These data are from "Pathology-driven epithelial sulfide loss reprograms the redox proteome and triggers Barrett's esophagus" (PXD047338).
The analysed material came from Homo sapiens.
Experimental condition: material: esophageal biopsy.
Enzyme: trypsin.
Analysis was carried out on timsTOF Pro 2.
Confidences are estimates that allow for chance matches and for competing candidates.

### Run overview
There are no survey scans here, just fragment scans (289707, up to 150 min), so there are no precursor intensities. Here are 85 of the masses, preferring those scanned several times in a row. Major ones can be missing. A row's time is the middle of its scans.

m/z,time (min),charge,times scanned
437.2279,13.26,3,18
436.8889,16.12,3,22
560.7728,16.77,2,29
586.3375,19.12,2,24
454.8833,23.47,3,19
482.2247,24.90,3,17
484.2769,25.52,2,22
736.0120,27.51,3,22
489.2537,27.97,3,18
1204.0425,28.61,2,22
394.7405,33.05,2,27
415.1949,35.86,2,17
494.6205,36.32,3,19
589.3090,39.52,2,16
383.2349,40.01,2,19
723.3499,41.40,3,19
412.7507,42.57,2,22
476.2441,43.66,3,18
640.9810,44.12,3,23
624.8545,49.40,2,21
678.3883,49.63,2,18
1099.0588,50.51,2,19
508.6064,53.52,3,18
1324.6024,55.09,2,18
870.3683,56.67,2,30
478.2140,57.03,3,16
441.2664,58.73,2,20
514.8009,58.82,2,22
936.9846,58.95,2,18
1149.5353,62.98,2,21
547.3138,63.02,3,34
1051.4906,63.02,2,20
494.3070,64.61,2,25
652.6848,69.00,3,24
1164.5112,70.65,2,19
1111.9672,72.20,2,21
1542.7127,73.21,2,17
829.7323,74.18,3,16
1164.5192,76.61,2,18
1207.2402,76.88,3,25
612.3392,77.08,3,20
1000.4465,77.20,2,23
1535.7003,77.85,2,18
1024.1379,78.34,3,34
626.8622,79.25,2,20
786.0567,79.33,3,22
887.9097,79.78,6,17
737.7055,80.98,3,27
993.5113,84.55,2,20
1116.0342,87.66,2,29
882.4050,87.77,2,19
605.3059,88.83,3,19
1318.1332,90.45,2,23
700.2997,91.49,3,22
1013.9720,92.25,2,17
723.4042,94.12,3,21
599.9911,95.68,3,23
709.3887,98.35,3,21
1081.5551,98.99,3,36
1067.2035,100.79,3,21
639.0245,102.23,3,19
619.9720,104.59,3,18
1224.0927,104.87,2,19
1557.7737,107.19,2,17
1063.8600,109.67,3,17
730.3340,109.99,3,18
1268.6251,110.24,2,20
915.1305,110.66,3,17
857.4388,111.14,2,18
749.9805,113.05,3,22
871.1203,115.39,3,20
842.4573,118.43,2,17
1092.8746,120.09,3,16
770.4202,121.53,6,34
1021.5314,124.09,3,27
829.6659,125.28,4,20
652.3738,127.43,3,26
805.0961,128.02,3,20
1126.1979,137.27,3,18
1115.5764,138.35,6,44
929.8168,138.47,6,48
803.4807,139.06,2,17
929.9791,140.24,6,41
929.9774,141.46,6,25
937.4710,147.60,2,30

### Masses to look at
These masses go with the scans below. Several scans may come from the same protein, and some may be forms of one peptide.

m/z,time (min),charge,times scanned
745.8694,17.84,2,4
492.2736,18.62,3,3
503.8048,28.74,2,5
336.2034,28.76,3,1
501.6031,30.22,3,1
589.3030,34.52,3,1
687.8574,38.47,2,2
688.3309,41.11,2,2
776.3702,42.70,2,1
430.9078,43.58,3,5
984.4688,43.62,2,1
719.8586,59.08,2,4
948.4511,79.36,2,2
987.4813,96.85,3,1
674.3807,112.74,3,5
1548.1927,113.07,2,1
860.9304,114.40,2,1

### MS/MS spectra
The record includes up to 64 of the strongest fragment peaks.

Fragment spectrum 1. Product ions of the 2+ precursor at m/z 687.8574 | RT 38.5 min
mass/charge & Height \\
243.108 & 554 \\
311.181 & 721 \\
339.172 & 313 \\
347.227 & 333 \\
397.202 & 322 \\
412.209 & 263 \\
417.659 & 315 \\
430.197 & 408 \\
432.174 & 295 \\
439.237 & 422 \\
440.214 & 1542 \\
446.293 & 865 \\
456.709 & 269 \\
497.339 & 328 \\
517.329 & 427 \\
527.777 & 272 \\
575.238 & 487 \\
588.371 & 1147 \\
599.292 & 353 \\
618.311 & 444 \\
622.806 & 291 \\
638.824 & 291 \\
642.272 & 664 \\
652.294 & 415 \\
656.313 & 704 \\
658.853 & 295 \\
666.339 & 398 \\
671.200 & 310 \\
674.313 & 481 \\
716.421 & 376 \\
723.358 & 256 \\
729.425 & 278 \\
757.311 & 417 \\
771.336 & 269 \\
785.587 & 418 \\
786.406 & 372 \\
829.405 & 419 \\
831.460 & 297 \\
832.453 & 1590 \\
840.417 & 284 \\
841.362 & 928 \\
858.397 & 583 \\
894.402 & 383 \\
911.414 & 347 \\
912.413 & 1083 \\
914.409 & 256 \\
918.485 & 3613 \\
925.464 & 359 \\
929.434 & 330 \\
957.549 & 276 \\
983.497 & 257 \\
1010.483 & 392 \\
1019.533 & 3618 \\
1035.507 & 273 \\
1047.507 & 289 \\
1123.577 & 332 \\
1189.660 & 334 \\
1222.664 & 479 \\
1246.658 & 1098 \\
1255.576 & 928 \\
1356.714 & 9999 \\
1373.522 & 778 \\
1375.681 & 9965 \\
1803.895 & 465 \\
Peak identities:
mz,ion
1019.53,y10
918.49,y9
440.21,b5-NH3
588.37,y6
1246.66,y13
912.41,b10-NH3
841.36,b9-NH3
446.29,y4
642.27,b7-NH3
858.40,b9
243.11,b3
517.33,y5
439.24,b5-H2O
1010.48,b11-H2O
716.42,y7
911.41,b10-H2O
1189.66,y12
347.23,y3
1123.58,b12-H2O
929.43,b10
339.17,b4-NH3
831.46,y8
432.17,internal TSDQ
Peptide: QGGITSDQAAVISK
Confidence in the match: 99%
Protein: COMM domain-containing protein 1 (COMMD1, Q8N668)

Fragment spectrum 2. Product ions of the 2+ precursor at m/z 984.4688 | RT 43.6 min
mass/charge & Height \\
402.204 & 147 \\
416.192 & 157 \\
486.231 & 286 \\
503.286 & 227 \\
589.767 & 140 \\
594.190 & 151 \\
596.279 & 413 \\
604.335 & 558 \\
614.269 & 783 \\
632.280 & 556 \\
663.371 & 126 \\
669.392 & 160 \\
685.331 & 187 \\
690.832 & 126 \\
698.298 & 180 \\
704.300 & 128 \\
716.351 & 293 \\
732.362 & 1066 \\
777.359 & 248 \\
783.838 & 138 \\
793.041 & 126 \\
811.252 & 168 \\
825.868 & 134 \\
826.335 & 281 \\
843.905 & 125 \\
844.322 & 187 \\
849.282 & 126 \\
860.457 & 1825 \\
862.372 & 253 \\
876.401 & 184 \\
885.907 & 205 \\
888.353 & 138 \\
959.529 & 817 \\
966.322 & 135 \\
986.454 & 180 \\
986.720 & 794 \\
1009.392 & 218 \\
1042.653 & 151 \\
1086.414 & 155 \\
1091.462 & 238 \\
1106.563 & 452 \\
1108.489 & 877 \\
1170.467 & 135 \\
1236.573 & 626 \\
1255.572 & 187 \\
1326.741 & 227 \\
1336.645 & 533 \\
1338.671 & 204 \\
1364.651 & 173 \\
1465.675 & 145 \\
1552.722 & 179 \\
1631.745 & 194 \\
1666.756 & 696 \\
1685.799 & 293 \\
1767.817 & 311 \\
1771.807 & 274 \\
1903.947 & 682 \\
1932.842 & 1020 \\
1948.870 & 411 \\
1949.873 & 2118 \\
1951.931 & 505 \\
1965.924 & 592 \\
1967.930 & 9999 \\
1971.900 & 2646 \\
Peak identities:
mz,ion
1967.93,prec
860.46,y7
1108.49,b10
959.53,y8
614.27,b6-H2O
1666.76,y14
604.34,y5
632.28,b6
1336.65,y11
1106.56,y9
1767.82,y15
486.23,internal QQTQ
862.37,b8
1091.46,b10-NH3
503.29,y4
1552.72,y13
1465.68,b13
Peptide: SLTNSETEM[Oxidation]VQQTQSLR
Confidence in the match: 99%
Protein: Tripartite motif-containing protein 5 (TRIM5, Q9C035)

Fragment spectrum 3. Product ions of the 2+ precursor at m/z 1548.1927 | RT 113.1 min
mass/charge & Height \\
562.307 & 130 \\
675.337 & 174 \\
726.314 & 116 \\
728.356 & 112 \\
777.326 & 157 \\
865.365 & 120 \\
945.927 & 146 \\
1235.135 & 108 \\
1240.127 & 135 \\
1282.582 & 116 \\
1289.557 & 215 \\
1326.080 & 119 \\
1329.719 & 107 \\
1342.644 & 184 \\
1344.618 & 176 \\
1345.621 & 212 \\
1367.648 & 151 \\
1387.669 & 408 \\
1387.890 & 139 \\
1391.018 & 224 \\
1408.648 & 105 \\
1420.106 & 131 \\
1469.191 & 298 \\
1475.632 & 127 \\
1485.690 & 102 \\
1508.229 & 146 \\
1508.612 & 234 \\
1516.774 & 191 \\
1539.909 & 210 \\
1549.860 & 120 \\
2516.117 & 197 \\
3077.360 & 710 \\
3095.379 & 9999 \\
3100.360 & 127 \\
Peak identities:
mz,ion
3095.38,prec
1289.56,b12-H2O
1345.62,y12 isotope
2516.12,y23
1342.64,b13-CH4SO
1344.62,y12
Peptide: TFSDEPLEAGM[Oxidation]IVTDEPGYYEDGAFGIR
Confidence in the match: 60%
Protein: Xaa-Pro aminopeptidase 1 (XPNPEP1, Q9NQW7), if the peptide is right

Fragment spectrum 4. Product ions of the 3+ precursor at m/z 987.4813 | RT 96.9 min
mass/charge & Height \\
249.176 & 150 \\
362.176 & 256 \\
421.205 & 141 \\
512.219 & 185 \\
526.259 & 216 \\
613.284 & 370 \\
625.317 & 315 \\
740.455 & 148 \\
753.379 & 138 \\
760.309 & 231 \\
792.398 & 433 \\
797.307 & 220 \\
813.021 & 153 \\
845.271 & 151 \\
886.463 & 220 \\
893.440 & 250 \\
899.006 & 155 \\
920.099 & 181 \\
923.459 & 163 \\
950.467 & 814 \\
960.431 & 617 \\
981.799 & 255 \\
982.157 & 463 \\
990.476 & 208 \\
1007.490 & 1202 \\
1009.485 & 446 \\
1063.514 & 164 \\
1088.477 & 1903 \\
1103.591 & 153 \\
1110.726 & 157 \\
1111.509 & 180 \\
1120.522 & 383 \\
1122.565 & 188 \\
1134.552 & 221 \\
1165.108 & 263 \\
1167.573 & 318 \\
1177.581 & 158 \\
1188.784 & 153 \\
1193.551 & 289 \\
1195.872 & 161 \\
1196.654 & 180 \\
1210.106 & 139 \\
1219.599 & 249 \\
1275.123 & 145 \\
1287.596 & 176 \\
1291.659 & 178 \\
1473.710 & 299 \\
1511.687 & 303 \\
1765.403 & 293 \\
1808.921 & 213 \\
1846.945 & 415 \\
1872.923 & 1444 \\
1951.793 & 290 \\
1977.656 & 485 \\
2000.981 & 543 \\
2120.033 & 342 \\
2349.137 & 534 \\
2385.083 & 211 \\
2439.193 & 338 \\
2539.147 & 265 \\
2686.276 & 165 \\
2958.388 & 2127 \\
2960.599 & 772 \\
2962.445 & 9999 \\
Peak identities:
mz,ion
1088.48,b11
1872.92,y18
1007.49,y10
950.47,y9
960.43,b10
2000.98,y19
792.40,y7
625.32,internal PGDEIL
981.80,prec-NH3 3+
893.44,y8
760.31,b8
886.46,y9-CH4SO
990.48,y10-NH3
Peptide: GAASEQSETVQPGDEILQLGGTAM[Oxidation]QGLTR
Confidence in the match: 90%
Protein: Pro-interleukin-16 (IL16, Q14005)

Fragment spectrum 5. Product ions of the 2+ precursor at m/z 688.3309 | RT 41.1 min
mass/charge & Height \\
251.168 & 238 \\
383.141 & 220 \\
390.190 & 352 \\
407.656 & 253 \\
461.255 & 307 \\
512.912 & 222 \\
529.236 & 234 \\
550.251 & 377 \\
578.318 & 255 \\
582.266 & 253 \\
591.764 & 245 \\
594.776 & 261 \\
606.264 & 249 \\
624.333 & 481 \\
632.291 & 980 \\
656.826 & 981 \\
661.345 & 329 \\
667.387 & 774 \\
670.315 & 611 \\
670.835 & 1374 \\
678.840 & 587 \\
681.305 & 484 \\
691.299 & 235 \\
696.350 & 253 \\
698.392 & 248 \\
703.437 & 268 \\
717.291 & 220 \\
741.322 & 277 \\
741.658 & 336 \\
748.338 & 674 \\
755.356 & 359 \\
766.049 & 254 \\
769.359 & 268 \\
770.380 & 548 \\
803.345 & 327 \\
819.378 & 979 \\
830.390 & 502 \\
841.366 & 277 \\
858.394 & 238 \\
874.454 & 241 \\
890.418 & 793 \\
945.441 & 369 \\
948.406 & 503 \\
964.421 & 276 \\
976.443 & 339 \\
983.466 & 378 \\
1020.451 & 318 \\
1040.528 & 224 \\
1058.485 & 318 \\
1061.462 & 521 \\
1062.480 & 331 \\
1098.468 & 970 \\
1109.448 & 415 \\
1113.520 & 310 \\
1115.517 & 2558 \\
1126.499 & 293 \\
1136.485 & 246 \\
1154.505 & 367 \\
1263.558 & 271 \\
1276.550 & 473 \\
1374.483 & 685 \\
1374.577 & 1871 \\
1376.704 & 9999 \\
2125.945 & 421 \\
Peak identities:
mz,ion
1115.52,y10
819.38,y7
890.42,y8
748.34,y6
841.37,b8-NH3
858.39,b8
Peptide: M[Oxidation]LPQAATEDDIR
Confidence in the match: 80%
Protein: RNA-binding protein 10 (RBM10, P98175), if the peptide is right

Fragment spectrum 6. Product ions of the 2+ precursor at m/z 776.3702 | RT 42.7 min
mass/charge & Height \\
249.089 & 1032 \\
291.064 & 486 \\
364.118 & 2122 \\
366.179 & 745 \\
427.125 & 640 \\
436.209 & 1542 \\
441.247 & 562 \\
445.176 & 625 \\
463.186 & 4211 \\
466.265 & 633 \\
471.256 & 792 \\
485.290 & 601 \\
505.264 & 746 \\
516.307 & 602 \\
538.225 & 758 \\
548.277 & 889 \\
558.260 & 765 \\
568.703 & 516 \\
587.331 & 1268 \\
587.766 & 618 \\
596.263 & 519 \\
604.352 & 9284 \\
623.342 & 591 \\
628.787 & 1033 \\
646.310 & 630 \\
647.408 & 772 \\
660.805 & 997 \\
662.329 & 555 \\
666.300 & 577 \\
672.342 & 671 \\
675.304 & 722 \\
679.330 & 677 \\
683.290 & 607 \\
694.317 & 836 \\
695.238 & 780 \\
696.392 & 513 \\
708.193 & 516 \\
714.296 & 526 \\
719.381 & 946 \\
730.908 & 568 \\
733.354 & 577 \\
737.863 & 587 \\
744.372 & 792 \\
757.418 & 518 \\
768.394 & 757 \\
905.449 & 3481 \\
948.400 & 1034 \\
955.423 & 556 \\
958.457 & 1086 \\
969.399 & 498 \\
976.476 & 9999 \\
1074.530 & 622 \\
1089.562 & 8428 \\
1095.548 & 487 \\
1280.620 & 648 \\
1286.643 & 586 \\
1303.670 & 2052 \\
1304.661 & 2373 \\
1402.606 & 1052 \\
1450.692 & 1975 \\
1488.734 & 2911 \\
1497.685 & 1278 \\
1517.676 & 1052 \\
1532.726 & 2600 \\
Peak identities:
mz,ion
976.48,y9
604.35,y5
1089.56,y10
463.19,b4
905.45,y8
364.12,b3
1303.67,y12
1450.69,y13
587.33,y5-NH3
958.46,y9-H2O
948.40,b9
249.09,b2
719.38,y6
744.37,prec-CH4SO 2+
558.26,b5-H2O
445.18,b4-H2O
1286.64,y12-NH3
Peptide: TM[Oxidation]DVIAEGDPGFKR
Confidence in the match: 99%
Protein: Protein FAM114A2 (FAM114A2, Q9NRY5)

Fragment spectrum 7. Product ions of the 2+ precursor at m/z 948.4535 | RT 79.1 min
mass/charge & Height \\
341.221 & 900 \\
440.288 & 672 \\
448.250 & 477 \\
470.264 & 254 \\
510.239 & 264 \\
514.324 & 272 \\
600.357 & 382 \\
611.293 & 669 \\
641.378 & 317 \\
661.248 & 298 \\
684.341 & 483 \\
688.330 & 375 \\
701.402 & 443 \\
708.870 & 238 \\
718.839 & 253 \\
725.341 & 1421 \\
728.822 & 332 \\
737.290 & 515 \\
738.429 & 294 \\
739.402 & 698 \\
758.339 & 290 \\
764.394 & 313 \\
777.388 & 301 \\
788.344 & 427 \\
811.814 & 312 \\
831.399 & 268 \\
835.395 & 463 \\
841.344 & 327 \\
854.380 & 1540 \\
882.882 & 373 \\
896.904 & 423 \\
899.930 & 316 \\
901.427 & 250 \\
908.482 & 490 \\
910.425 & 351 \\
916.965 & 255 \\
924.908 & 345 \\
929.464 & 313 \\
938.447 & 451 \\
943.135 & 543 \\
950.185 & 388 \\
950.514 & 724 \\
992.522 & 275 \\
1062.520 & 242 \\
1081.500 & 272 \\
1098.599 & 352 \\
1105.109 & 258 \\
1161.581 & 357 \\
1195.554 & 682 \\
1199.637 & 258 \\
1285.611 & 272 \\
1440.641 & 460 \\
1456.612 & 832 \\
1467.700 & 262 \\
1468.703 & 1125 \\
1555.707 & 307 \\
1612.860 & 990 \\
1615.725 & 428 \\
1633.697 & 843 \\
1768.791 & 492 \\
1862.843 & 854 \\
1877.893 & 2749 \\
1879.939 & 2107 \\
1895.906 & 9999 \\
Peak identities:
mz,ion
1895.91,prec
854.38,y7
725.34,y6
341.22,b3
1456.61,y12
1195.55,y10
440.29,b4
611.29,y5
684.34,b6-NH3
728.82,y12 2+
929.46,b8
1555.71,y13
1285.61,b11
1081.50,y9
Peptide: LNLVNM[Oxidation]NNIENYVDSK
Confidence in the match: 99%
Protein: Fibroleukin (FGL2, Q14314)

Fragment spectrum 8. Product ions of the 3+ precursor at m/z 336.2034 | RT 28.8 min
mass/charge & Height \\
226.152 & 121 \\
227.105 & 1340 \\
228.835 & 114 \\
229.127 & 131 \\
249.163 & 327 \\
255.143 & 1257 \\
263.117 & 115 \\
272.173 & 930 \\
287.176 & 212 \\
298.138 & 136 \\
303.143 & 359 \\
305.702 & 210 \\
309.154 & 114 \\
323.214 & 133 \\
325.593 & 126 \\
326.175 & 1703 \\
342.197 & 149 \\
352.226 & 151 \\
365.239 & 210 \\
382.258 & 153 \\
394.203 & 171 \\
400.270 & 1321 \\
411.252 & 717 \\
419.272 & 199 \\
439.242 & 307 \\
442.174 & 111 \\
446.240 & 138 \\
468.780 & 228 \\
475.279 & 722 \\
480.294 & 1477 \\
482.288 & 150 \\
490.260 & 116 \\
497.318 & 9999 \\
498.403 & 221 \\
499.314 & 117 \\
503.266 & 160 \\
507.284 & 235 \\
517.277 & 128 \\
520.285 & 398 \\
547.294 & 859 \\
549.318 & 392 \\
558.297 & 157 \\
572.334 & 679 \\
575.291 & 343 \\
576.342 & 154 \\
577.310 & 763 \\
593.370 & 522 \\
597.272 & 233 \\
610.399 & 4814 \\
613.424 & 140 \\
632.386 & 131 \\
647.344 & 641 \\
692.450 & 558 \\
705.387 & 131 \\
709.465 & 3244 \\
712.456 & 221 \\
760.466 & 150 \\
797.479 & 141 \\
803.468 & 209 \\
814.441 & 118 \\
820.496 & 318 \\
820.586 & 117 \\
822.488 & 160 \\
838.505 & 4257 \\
Peak identities:
mz,ion
497.32,y4
610.40,y5
838.51,y7
709.47,y6
480.29,y4-NH3
400.27,y3
255.14,y2-NH3
272.17,y2
411.25,y7-NH3 2+
692.45,y6-NH3
593.37,y5-NH3
249.16,y4 2+
820.50,y7-H2O
305.70,y5 2+
298.14,b3
226.15,internal PK
Peptide: APEVLPKPR
Confidence in the match: 99%
Protein: Cytochrome c oxidase subunit 6C (COX6C, P09669)

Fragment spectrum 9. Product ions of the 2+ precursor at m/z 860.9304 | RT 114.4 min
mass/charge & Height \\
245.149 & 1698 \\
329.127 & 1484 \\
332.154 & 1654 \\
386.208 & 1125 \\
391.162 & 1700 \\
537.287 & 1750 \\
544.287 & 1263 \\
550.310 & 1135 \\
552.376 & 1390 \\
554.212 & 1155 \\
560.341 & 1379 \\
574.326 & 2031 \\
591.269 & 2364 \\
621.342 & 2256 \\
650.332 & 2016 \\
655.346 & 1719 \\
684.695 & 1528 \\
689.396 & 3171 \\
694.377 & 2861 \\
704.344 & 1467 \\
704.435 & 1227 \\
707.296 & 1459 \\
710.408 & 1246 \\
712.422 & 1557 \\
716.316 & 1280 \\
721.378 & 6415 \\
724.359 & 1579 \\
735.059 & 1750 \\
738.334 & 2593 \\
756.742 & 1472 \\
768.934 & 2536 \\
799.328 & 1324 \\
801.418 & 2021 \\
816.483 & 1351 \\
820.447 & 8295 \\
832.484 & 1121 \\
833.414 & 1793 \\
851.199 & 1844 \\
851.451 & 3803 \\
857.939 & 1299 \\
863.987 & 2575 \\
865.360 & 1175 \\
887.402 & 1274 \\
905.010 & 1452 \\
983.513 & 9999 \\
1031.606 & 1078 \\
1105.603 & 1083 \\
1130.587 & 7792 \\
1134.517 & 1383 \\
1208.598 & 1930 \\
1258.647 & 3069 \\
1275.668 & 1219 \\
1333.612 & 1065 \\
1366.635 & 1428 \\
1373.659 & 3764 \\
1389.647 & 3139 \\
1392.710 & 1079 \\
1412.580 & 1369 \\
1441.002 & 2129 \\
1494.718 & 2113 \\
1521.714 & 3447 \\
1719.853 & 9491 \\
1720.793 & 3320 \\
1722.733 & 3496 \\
Peak identities:
mz,ion
983.51,y8
820.45,y7
1130.59,y9
721.38,y6
1373.66,y11
1258.65,y10
738.33,b6
591.27,b5
650.33,y5
704.34,y6-NH3
Peptide: ALYDQFYVANEFLK
Confidence in the match: 90%
Protein: Fibroleukin (FGL2, Q14314)

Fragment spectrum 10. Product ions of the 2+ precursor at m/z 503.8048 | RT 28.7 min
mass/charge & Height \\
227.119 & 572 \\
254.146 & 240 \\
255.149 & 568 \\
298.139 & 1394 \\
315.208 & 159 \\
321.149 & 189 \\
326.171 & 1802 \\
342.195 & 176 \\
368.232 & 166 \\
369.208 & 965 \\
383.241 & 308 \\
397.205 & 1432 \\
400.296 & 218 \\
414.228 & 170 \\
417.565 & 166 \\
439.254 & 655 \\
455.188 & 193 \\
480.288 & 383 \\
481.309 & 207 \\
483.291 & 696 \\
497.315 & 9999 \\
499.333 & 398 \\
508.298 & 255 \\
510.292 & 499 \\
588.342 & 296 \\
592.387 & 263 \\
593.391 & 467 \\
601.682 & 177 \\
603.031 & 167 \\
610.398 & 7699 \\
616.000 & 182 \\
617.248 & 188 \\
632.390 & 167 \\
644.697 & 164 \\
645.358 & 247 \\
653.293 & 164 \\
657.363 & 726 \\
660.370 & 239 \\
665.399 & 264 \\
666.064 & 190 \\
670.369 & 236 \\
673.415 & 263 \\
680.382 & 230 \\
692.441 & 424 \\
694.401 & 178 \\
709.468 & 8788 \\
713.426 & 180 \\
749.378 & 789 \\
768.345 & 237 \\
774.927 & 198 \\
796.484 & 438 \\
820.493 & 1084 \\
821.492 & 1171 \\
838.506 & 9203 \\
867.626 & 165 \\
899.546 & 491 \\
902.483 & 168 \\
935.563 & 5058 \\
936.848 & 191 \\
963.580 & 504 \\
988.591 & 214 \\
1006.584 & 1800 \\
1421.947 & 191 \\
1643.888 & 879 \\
Same neutral mass as scan 8, in a different charge state and at about the same time. The peaks in common include scan 8's b3, y4, y5, y6 and y7.
Peak identities:
mz,ion
497.32,y4
838.51,y7
709.47,y6
610.40,y5
935.56,y8
326.17,internal PEV
397.21,b4
298.14,b3
821.49,y7-NH3
820.49,y7-H2O
369.21,a4
439.25,internal PEVL
510.29,b5
692.44,y6-NH3
480.29,y4-NH3
383.24,y3-NH3
Peptide: APEVLPKPR
Confidence in the match: 99%
Protein: Cytochrome c oxidase subunit 6C (COX6C, P09669)

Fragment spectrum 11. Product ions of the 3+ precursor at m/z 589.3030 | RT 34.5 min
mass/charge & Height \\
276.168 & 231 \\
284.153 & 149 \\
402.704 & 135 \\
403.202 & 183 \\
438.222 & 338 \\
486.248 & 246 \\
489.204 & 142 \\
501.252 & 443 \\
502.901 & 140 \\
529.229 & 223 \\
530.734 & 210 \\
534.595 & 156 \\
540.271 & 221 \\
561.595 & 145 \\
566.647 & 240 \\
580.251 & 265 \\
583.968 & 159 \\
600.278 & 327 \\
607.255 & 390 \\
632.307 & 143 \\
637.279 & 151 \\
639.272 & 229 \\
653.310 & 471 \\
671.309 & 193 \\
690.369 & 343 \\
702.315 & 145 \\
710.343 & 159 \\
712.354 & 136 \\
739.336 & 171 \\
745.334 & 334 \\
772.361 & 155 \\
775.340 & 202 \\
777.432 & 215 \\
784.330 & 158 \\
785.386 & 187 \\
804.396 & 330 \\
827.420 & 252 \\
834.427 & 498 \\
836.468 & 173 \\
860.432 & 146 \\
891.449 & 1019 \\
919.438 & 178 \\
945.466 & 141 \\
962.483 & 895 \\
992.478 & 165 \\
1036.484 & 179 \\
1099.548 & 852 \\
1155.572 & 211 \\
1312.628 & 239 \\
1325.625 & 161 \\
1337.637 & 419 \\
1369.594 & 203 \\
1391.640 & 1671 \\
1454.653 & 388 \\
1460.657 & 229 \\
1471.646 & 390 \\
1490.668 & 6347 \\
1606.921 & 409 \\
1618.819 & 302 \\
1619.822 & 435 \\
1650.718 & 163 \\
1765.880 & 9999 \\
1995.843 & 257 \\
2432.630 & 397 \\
Peak identities:
mz,ion
1765.88,prec
1391.64,y13
891.45,y9
962.48,y10
1099.55,y11
834.43,y8
653.31,b12 2+
1619.82,y15 isotope
690.37,y6
438.22,b7 2+
745.33,b14-NH3 2+
804.40,b6
1618.82,y15
486.25,b9-H2O 2+
276.17,b2
540.27,y15 3+
710.34,b13 2+
945.47,y10-NH3
402.70,b6 2+
Peptide: FKVEYHAGGSTQNSIK
Confidence in the match: 99%
Protein: Adenosine kinase (ADK, P55263)

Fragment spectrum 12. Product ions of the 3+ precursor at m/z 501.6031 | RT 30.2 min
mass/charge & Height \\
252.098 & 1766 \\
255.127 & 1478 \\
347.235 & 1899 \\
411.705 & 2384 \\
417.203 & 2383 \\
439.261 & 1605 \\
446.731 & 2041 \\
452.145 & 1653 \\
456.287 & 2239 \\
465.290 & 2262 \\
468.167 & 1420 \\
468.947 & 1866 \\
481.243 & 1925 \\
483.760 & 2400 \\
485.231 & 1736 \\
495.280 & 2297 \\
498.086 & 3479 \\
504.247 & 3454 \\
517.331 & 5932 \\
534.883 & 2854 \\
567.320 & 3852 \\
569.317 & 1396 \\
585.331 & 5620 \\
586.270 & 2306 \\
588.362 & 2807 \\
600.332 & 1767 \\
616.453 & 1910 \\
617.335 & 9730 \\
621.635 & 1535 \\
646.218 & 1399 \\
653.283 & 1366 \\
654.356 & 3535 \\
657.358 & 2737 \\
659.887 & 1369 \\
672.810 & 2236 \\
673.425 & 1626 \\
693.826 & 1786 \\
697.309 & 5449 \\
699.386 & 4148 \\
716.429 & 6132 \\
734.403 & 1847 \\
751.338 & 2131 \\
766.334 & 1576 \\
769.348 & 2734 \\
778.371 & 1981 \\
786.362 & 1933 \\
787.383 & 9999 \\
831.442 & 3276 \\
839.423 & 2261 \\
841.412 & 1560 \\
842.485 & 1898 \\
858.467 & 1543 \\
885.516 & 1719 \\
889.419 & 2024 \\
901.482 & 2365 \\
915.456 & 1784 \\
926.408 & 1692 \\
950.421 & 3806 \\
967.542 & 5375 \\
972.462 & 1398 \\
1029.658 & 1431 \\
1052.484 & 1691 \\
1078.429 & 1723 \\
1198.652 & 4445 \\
Against scan 1, the neutral mass is about 128.09 Da heavier. Recurring here: that scan's y3, y5, y6, y7 and y8.
Peak identities:
mz,ion
787.38,b8
716.43,y7
517.33,y5
585.33,b6
699.39,y7-NH3
567.32,b6-H2O
654.36,b7-H2O
831.44,y8
588.36,y6
347.24,y3
915.46,b9
485.23,b10-NH3 2+
Peptide: KQGGITSDQAAVISK
Confidence in the match: 90%
Protein: COMM domain-containing protein 1 (COMMD1, Q8N668)

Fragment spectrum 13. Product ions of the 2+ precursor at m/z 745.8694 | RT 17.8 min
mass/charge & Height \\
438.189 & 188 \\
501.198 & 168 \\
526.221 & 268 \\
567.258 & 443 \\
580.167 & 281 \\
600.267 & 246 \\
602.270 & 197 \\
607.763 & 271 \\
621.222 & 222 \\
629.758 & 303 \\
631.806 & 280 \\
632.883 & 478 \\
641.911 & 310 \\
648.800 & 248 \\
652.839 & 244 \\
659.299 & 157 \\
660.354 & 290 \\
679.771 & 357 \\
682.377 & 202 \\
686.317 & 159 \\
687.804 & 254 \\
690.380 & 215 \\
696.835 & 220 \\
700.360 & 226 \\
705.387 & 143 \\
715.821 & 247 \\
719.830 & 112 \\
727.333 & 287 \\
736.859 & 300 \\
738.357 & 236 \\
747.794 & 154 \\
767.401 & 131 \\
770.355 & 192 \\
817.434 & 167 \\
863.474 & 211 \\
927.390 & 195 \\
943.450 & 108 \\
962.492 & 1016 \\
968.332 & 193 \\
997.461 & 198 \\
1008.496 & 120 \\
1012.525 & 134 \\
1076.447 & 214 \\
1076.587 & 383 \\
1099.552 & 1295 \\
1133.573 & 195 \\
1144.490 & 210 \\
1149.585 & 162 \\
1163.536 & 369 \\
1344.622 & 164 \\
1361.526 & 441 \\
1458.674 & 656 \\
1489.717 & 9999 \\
Against scan 11, this peptide measures about 275.16 Da lighter. The peaks in common include scan 11's y6, y10 and y11.
Peak identities:
mz,ion
1099.55,y11
962.49,y10
736.86,prec-H2O 2+
631.81,y12 2+
607.76,b12-NH3 2+
690.38,y6
1344.62,b13
Peptide: VEYHAGGSTQNSIK
Confidence in the match: 90%
Protein: Adenosine kinase (ADK, P55263)

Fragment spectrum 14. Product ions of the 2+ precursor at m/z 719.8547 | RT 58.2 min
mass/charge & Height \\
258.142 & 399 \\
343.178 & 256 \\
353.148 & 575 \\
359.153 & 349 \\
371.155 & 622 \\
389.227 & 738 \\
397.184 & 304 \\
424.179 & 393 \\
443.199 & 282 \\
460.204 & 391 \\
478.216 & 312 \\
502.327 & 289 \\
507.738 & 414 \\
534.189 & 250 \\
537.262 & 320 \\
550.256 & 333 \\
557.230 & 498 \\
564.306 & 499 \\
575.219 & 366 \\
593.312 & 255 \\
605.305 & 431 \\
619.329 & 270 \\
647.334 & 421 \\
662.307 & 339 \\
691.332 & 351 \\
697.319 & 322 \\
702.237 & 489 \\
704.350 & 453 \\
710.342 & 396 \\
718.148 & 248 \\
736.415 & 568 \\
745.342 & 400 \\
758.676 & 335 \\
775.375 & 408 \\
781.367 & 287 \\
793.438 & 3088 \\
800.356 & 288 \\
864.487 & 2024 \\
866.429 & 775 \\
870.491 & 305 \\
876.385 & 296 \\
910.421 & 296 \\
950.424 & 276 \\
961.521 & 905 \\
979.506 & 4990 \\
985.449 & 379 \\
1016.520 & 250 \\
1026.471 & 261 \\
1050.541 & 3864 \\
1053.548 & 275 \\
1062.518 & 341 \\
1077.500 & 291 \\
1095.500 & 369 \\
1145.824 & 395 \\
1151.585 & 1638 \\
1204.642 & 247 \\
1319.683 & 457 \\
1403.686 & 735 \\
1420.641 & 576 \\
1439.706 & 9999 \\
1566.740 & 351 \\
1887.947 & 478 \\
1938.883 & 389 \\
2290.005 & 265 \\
Peak identities:
mz,ion
979.51,y9
1050.54,y10
793.44,y7
864.49,y8
1151.59,y11
371.16,b4-H2O
736.42,y6
557.23,b6-H2O
258.14,y2-H2O
460.20,b5
359.15,internal ATAD
502.33,y4
1204.64,y12-H2O
Peptide: ESATADAGYAILEK
Confidence in the match: 99%
Protein: RNA-binding protein 10 (RBM10, P98175)

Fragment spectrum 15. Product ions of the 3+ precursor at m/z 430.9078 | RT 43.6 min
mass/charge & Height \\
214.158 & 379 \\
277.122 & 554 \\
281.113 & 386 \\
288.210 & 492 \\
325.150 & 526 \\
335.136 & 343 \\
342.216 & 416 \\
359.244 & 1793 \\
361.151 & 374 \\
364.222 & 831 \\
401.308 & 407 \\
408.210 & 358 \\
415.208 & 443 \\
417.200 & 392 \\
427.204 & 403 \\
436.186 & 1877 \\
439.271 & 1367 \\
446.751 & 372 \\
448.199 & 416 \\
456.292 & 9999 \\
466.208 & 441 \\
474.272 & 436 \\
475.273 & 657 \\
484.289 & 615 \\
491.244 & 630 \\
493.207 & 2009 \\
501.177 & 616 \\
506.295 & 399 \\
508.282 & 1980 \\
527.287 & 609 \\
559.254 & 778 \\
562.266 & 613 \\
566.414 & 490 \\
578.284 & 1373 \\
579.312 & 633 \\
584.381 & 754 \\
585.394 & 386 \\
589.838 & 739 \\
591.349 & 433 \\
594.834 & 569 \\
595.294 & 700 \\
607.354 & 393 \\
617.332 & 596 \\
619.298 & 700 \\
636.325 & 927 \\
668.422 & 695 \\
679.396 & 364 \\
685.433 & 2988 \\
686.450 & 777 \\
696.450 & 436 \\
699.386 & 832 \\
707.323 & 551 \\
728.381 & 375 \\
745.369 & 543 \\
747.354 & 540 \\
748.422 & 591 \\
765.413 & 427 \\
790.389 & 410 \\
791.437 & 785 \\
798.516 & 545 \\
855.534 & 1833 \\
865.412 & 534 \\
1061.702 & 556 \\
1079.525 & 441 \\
Peak identities: no ion series assigned
Peptide: no confident match

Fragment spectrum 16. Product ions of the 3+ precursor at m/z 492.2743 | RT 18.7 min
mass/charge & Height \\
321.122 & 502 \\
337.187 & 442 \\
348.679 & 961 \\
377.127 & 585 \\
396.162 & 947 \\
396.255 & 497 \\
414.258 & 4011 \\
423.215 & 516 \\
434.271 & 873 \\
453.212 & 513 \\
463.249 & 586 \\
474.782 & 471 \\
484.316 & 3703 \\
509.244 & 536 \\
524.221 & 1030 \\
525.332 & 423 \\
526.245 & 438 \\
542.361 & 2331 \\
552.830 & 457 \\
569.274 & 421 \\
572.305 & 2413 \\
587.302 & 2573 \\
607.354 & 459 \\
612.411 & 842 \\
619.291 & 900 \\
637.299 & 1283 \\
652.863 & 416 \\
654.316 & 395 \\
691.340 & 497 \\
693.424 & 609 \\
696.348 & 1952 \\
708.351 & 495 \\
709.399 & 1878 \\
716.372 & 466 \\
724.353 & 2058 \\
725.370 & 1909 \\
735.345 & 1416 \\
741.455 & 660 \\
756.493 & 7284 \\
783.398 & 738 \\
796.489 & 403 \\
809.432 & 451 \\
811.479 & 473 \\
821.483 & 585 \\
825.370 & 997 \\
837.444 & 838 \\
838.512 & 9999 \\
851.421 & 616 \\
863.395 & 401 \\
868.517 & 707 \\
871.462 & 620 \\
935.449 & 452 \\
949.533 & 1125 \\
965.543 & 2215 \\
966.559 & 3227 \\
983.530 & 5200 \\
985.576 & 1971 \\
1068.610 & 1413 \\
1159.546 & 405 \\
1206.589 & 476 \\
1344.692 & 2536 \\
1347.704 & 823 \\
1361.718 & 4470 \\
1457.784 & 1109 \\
Peak identities:
mz,ion
838.51,y7
1361.72,y12
484.32,y4
966.56,y8
1344.69,y12-NH3
637.30,b6
949.53,y8-NH3
396.16,internal GNSH
619.29,b6-H2O
612.41,y5
741.46,y6
821.48,y7-NH3
509.24,b5
474.78,y8-H2O 2+
652.86,y11 2+
863.40,b8
Peptide: LGNSHQPEKPLVR
Confidence in the match: 99%
Protein: Double-strand break repair protein MRE11 (MRE11, P49959)

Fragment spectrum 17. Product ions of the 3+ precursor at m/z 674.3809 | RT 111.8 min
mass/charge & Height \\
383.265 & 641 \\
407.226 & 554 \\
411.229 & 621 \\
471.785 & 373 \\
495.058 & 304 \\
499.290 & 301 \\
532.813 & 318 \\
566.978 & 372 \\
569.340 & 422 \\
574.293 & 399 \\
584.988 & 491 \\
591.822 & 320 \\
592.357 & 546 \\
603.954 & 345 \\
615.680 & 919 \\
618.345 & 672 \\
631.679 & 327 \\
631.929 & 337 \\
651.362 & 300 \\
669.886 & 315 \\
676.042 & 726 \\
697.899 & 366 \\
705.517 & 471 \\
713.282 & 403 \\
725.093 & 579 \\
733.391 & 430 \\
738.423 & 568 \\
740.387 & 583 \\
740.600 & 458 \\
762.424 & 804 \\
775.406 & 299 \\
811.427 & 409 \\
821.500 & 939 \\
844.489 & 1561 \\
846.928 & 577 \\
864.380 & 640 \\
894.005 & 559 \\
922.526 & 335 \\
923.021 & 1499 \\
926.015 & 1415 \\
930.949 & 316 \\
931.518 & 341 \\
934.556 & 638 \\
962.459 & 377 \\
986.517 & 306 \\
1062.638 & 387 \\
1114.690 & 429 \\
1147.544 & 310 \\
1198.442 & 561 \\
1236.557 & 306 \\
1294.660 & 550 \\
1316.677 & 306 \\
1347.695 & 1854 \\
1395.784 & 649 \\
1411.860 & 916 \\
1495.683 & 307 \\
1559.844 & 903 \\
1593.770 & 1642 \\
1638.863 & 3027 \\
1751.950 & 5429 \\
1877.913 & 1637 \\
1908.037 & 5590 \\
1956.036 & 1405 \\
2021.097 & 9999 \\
Peak identities:
mz,ion
1908.04,y17
1751.95,y15
1638.86,y14
926.02,y16 2+
762.42,y13 2+
383.27,b4
934.56,y8
811.43,y14-NH3 2+
1062.64,y9
697.90,y12 2+
591.82,b11-H2O 2+
Peptide: IGVLDEGKM[Oxidation]KLDYILGLK
Confidence in the match: 90%
Protein: Small ribosomal subunit protein uS4 (RPS9, P46781)

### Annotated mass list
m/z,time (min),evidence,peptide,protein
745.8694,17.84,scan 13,VEYHAGGSTQNSIK,ADK
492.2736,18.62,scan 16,LGNSHQPEKPLVR,MRE11
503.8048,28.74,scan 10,APEVLPKPR,COX6C
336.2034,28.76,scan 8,APEVLPKPR,COX6C
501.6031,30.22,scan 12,KQGGITSDQAAVISK,COMMD1
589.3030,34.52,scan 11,FKVEYHAGGSTQNSIK,ADK
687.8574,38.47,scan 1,QGGITSDQAAVISK,COMMD1
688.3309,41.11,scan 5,M[Oxidation]LPQAATEDDIR (uncertain),"RBM10, if the peptide is right"
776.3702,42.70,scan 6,TM[Oxidation]DVIAEGDPGFKR,FAM114A2
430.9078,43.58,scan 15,unknown,-
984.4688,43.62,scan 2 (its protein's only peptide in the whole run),SLTNSETEM[Oxidation]VQQTQSLR,TRIM5 (rests on one peptide)
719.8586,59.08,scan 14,ESATADAGYAILEK,RBM10
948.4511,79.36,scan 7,LNLVNM[Oxidation]NNIENYVDSK,FGL2
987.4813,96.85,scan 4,GAASEQSETVQPGDEILQLGGTAM[Oxidation]QGLTR,IL16
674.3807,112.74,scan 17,IGVLDEGKM[Oxidation]KLDYILGLK,RPS9
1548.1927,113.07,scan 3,TFSDEPLEAGM[Oxidation]IVTDEPGYYEDGAFGIR (uncertain),"XPNPEP1, if the peptide is right"
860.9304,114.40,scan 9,ALYDQFYVANEFLK,FGL2

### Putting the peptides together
- Scans 1 and 12: 2 peptides of COMM domain-containing protein 1 (COMMD1, Q8N668). These scans cover residues 82-96 of its 190 residues.
- Scans 7 and 9: 2 peptides of Fibroleukin (FGL2, Q14314). These scans cover residues 161-176 and 314-327 of its 439 residues.
- Scans 11 and 13: 2 peptides of Adenosine kinase (ADK, P55263). These scans cover residues 73-88 of its 362 residues.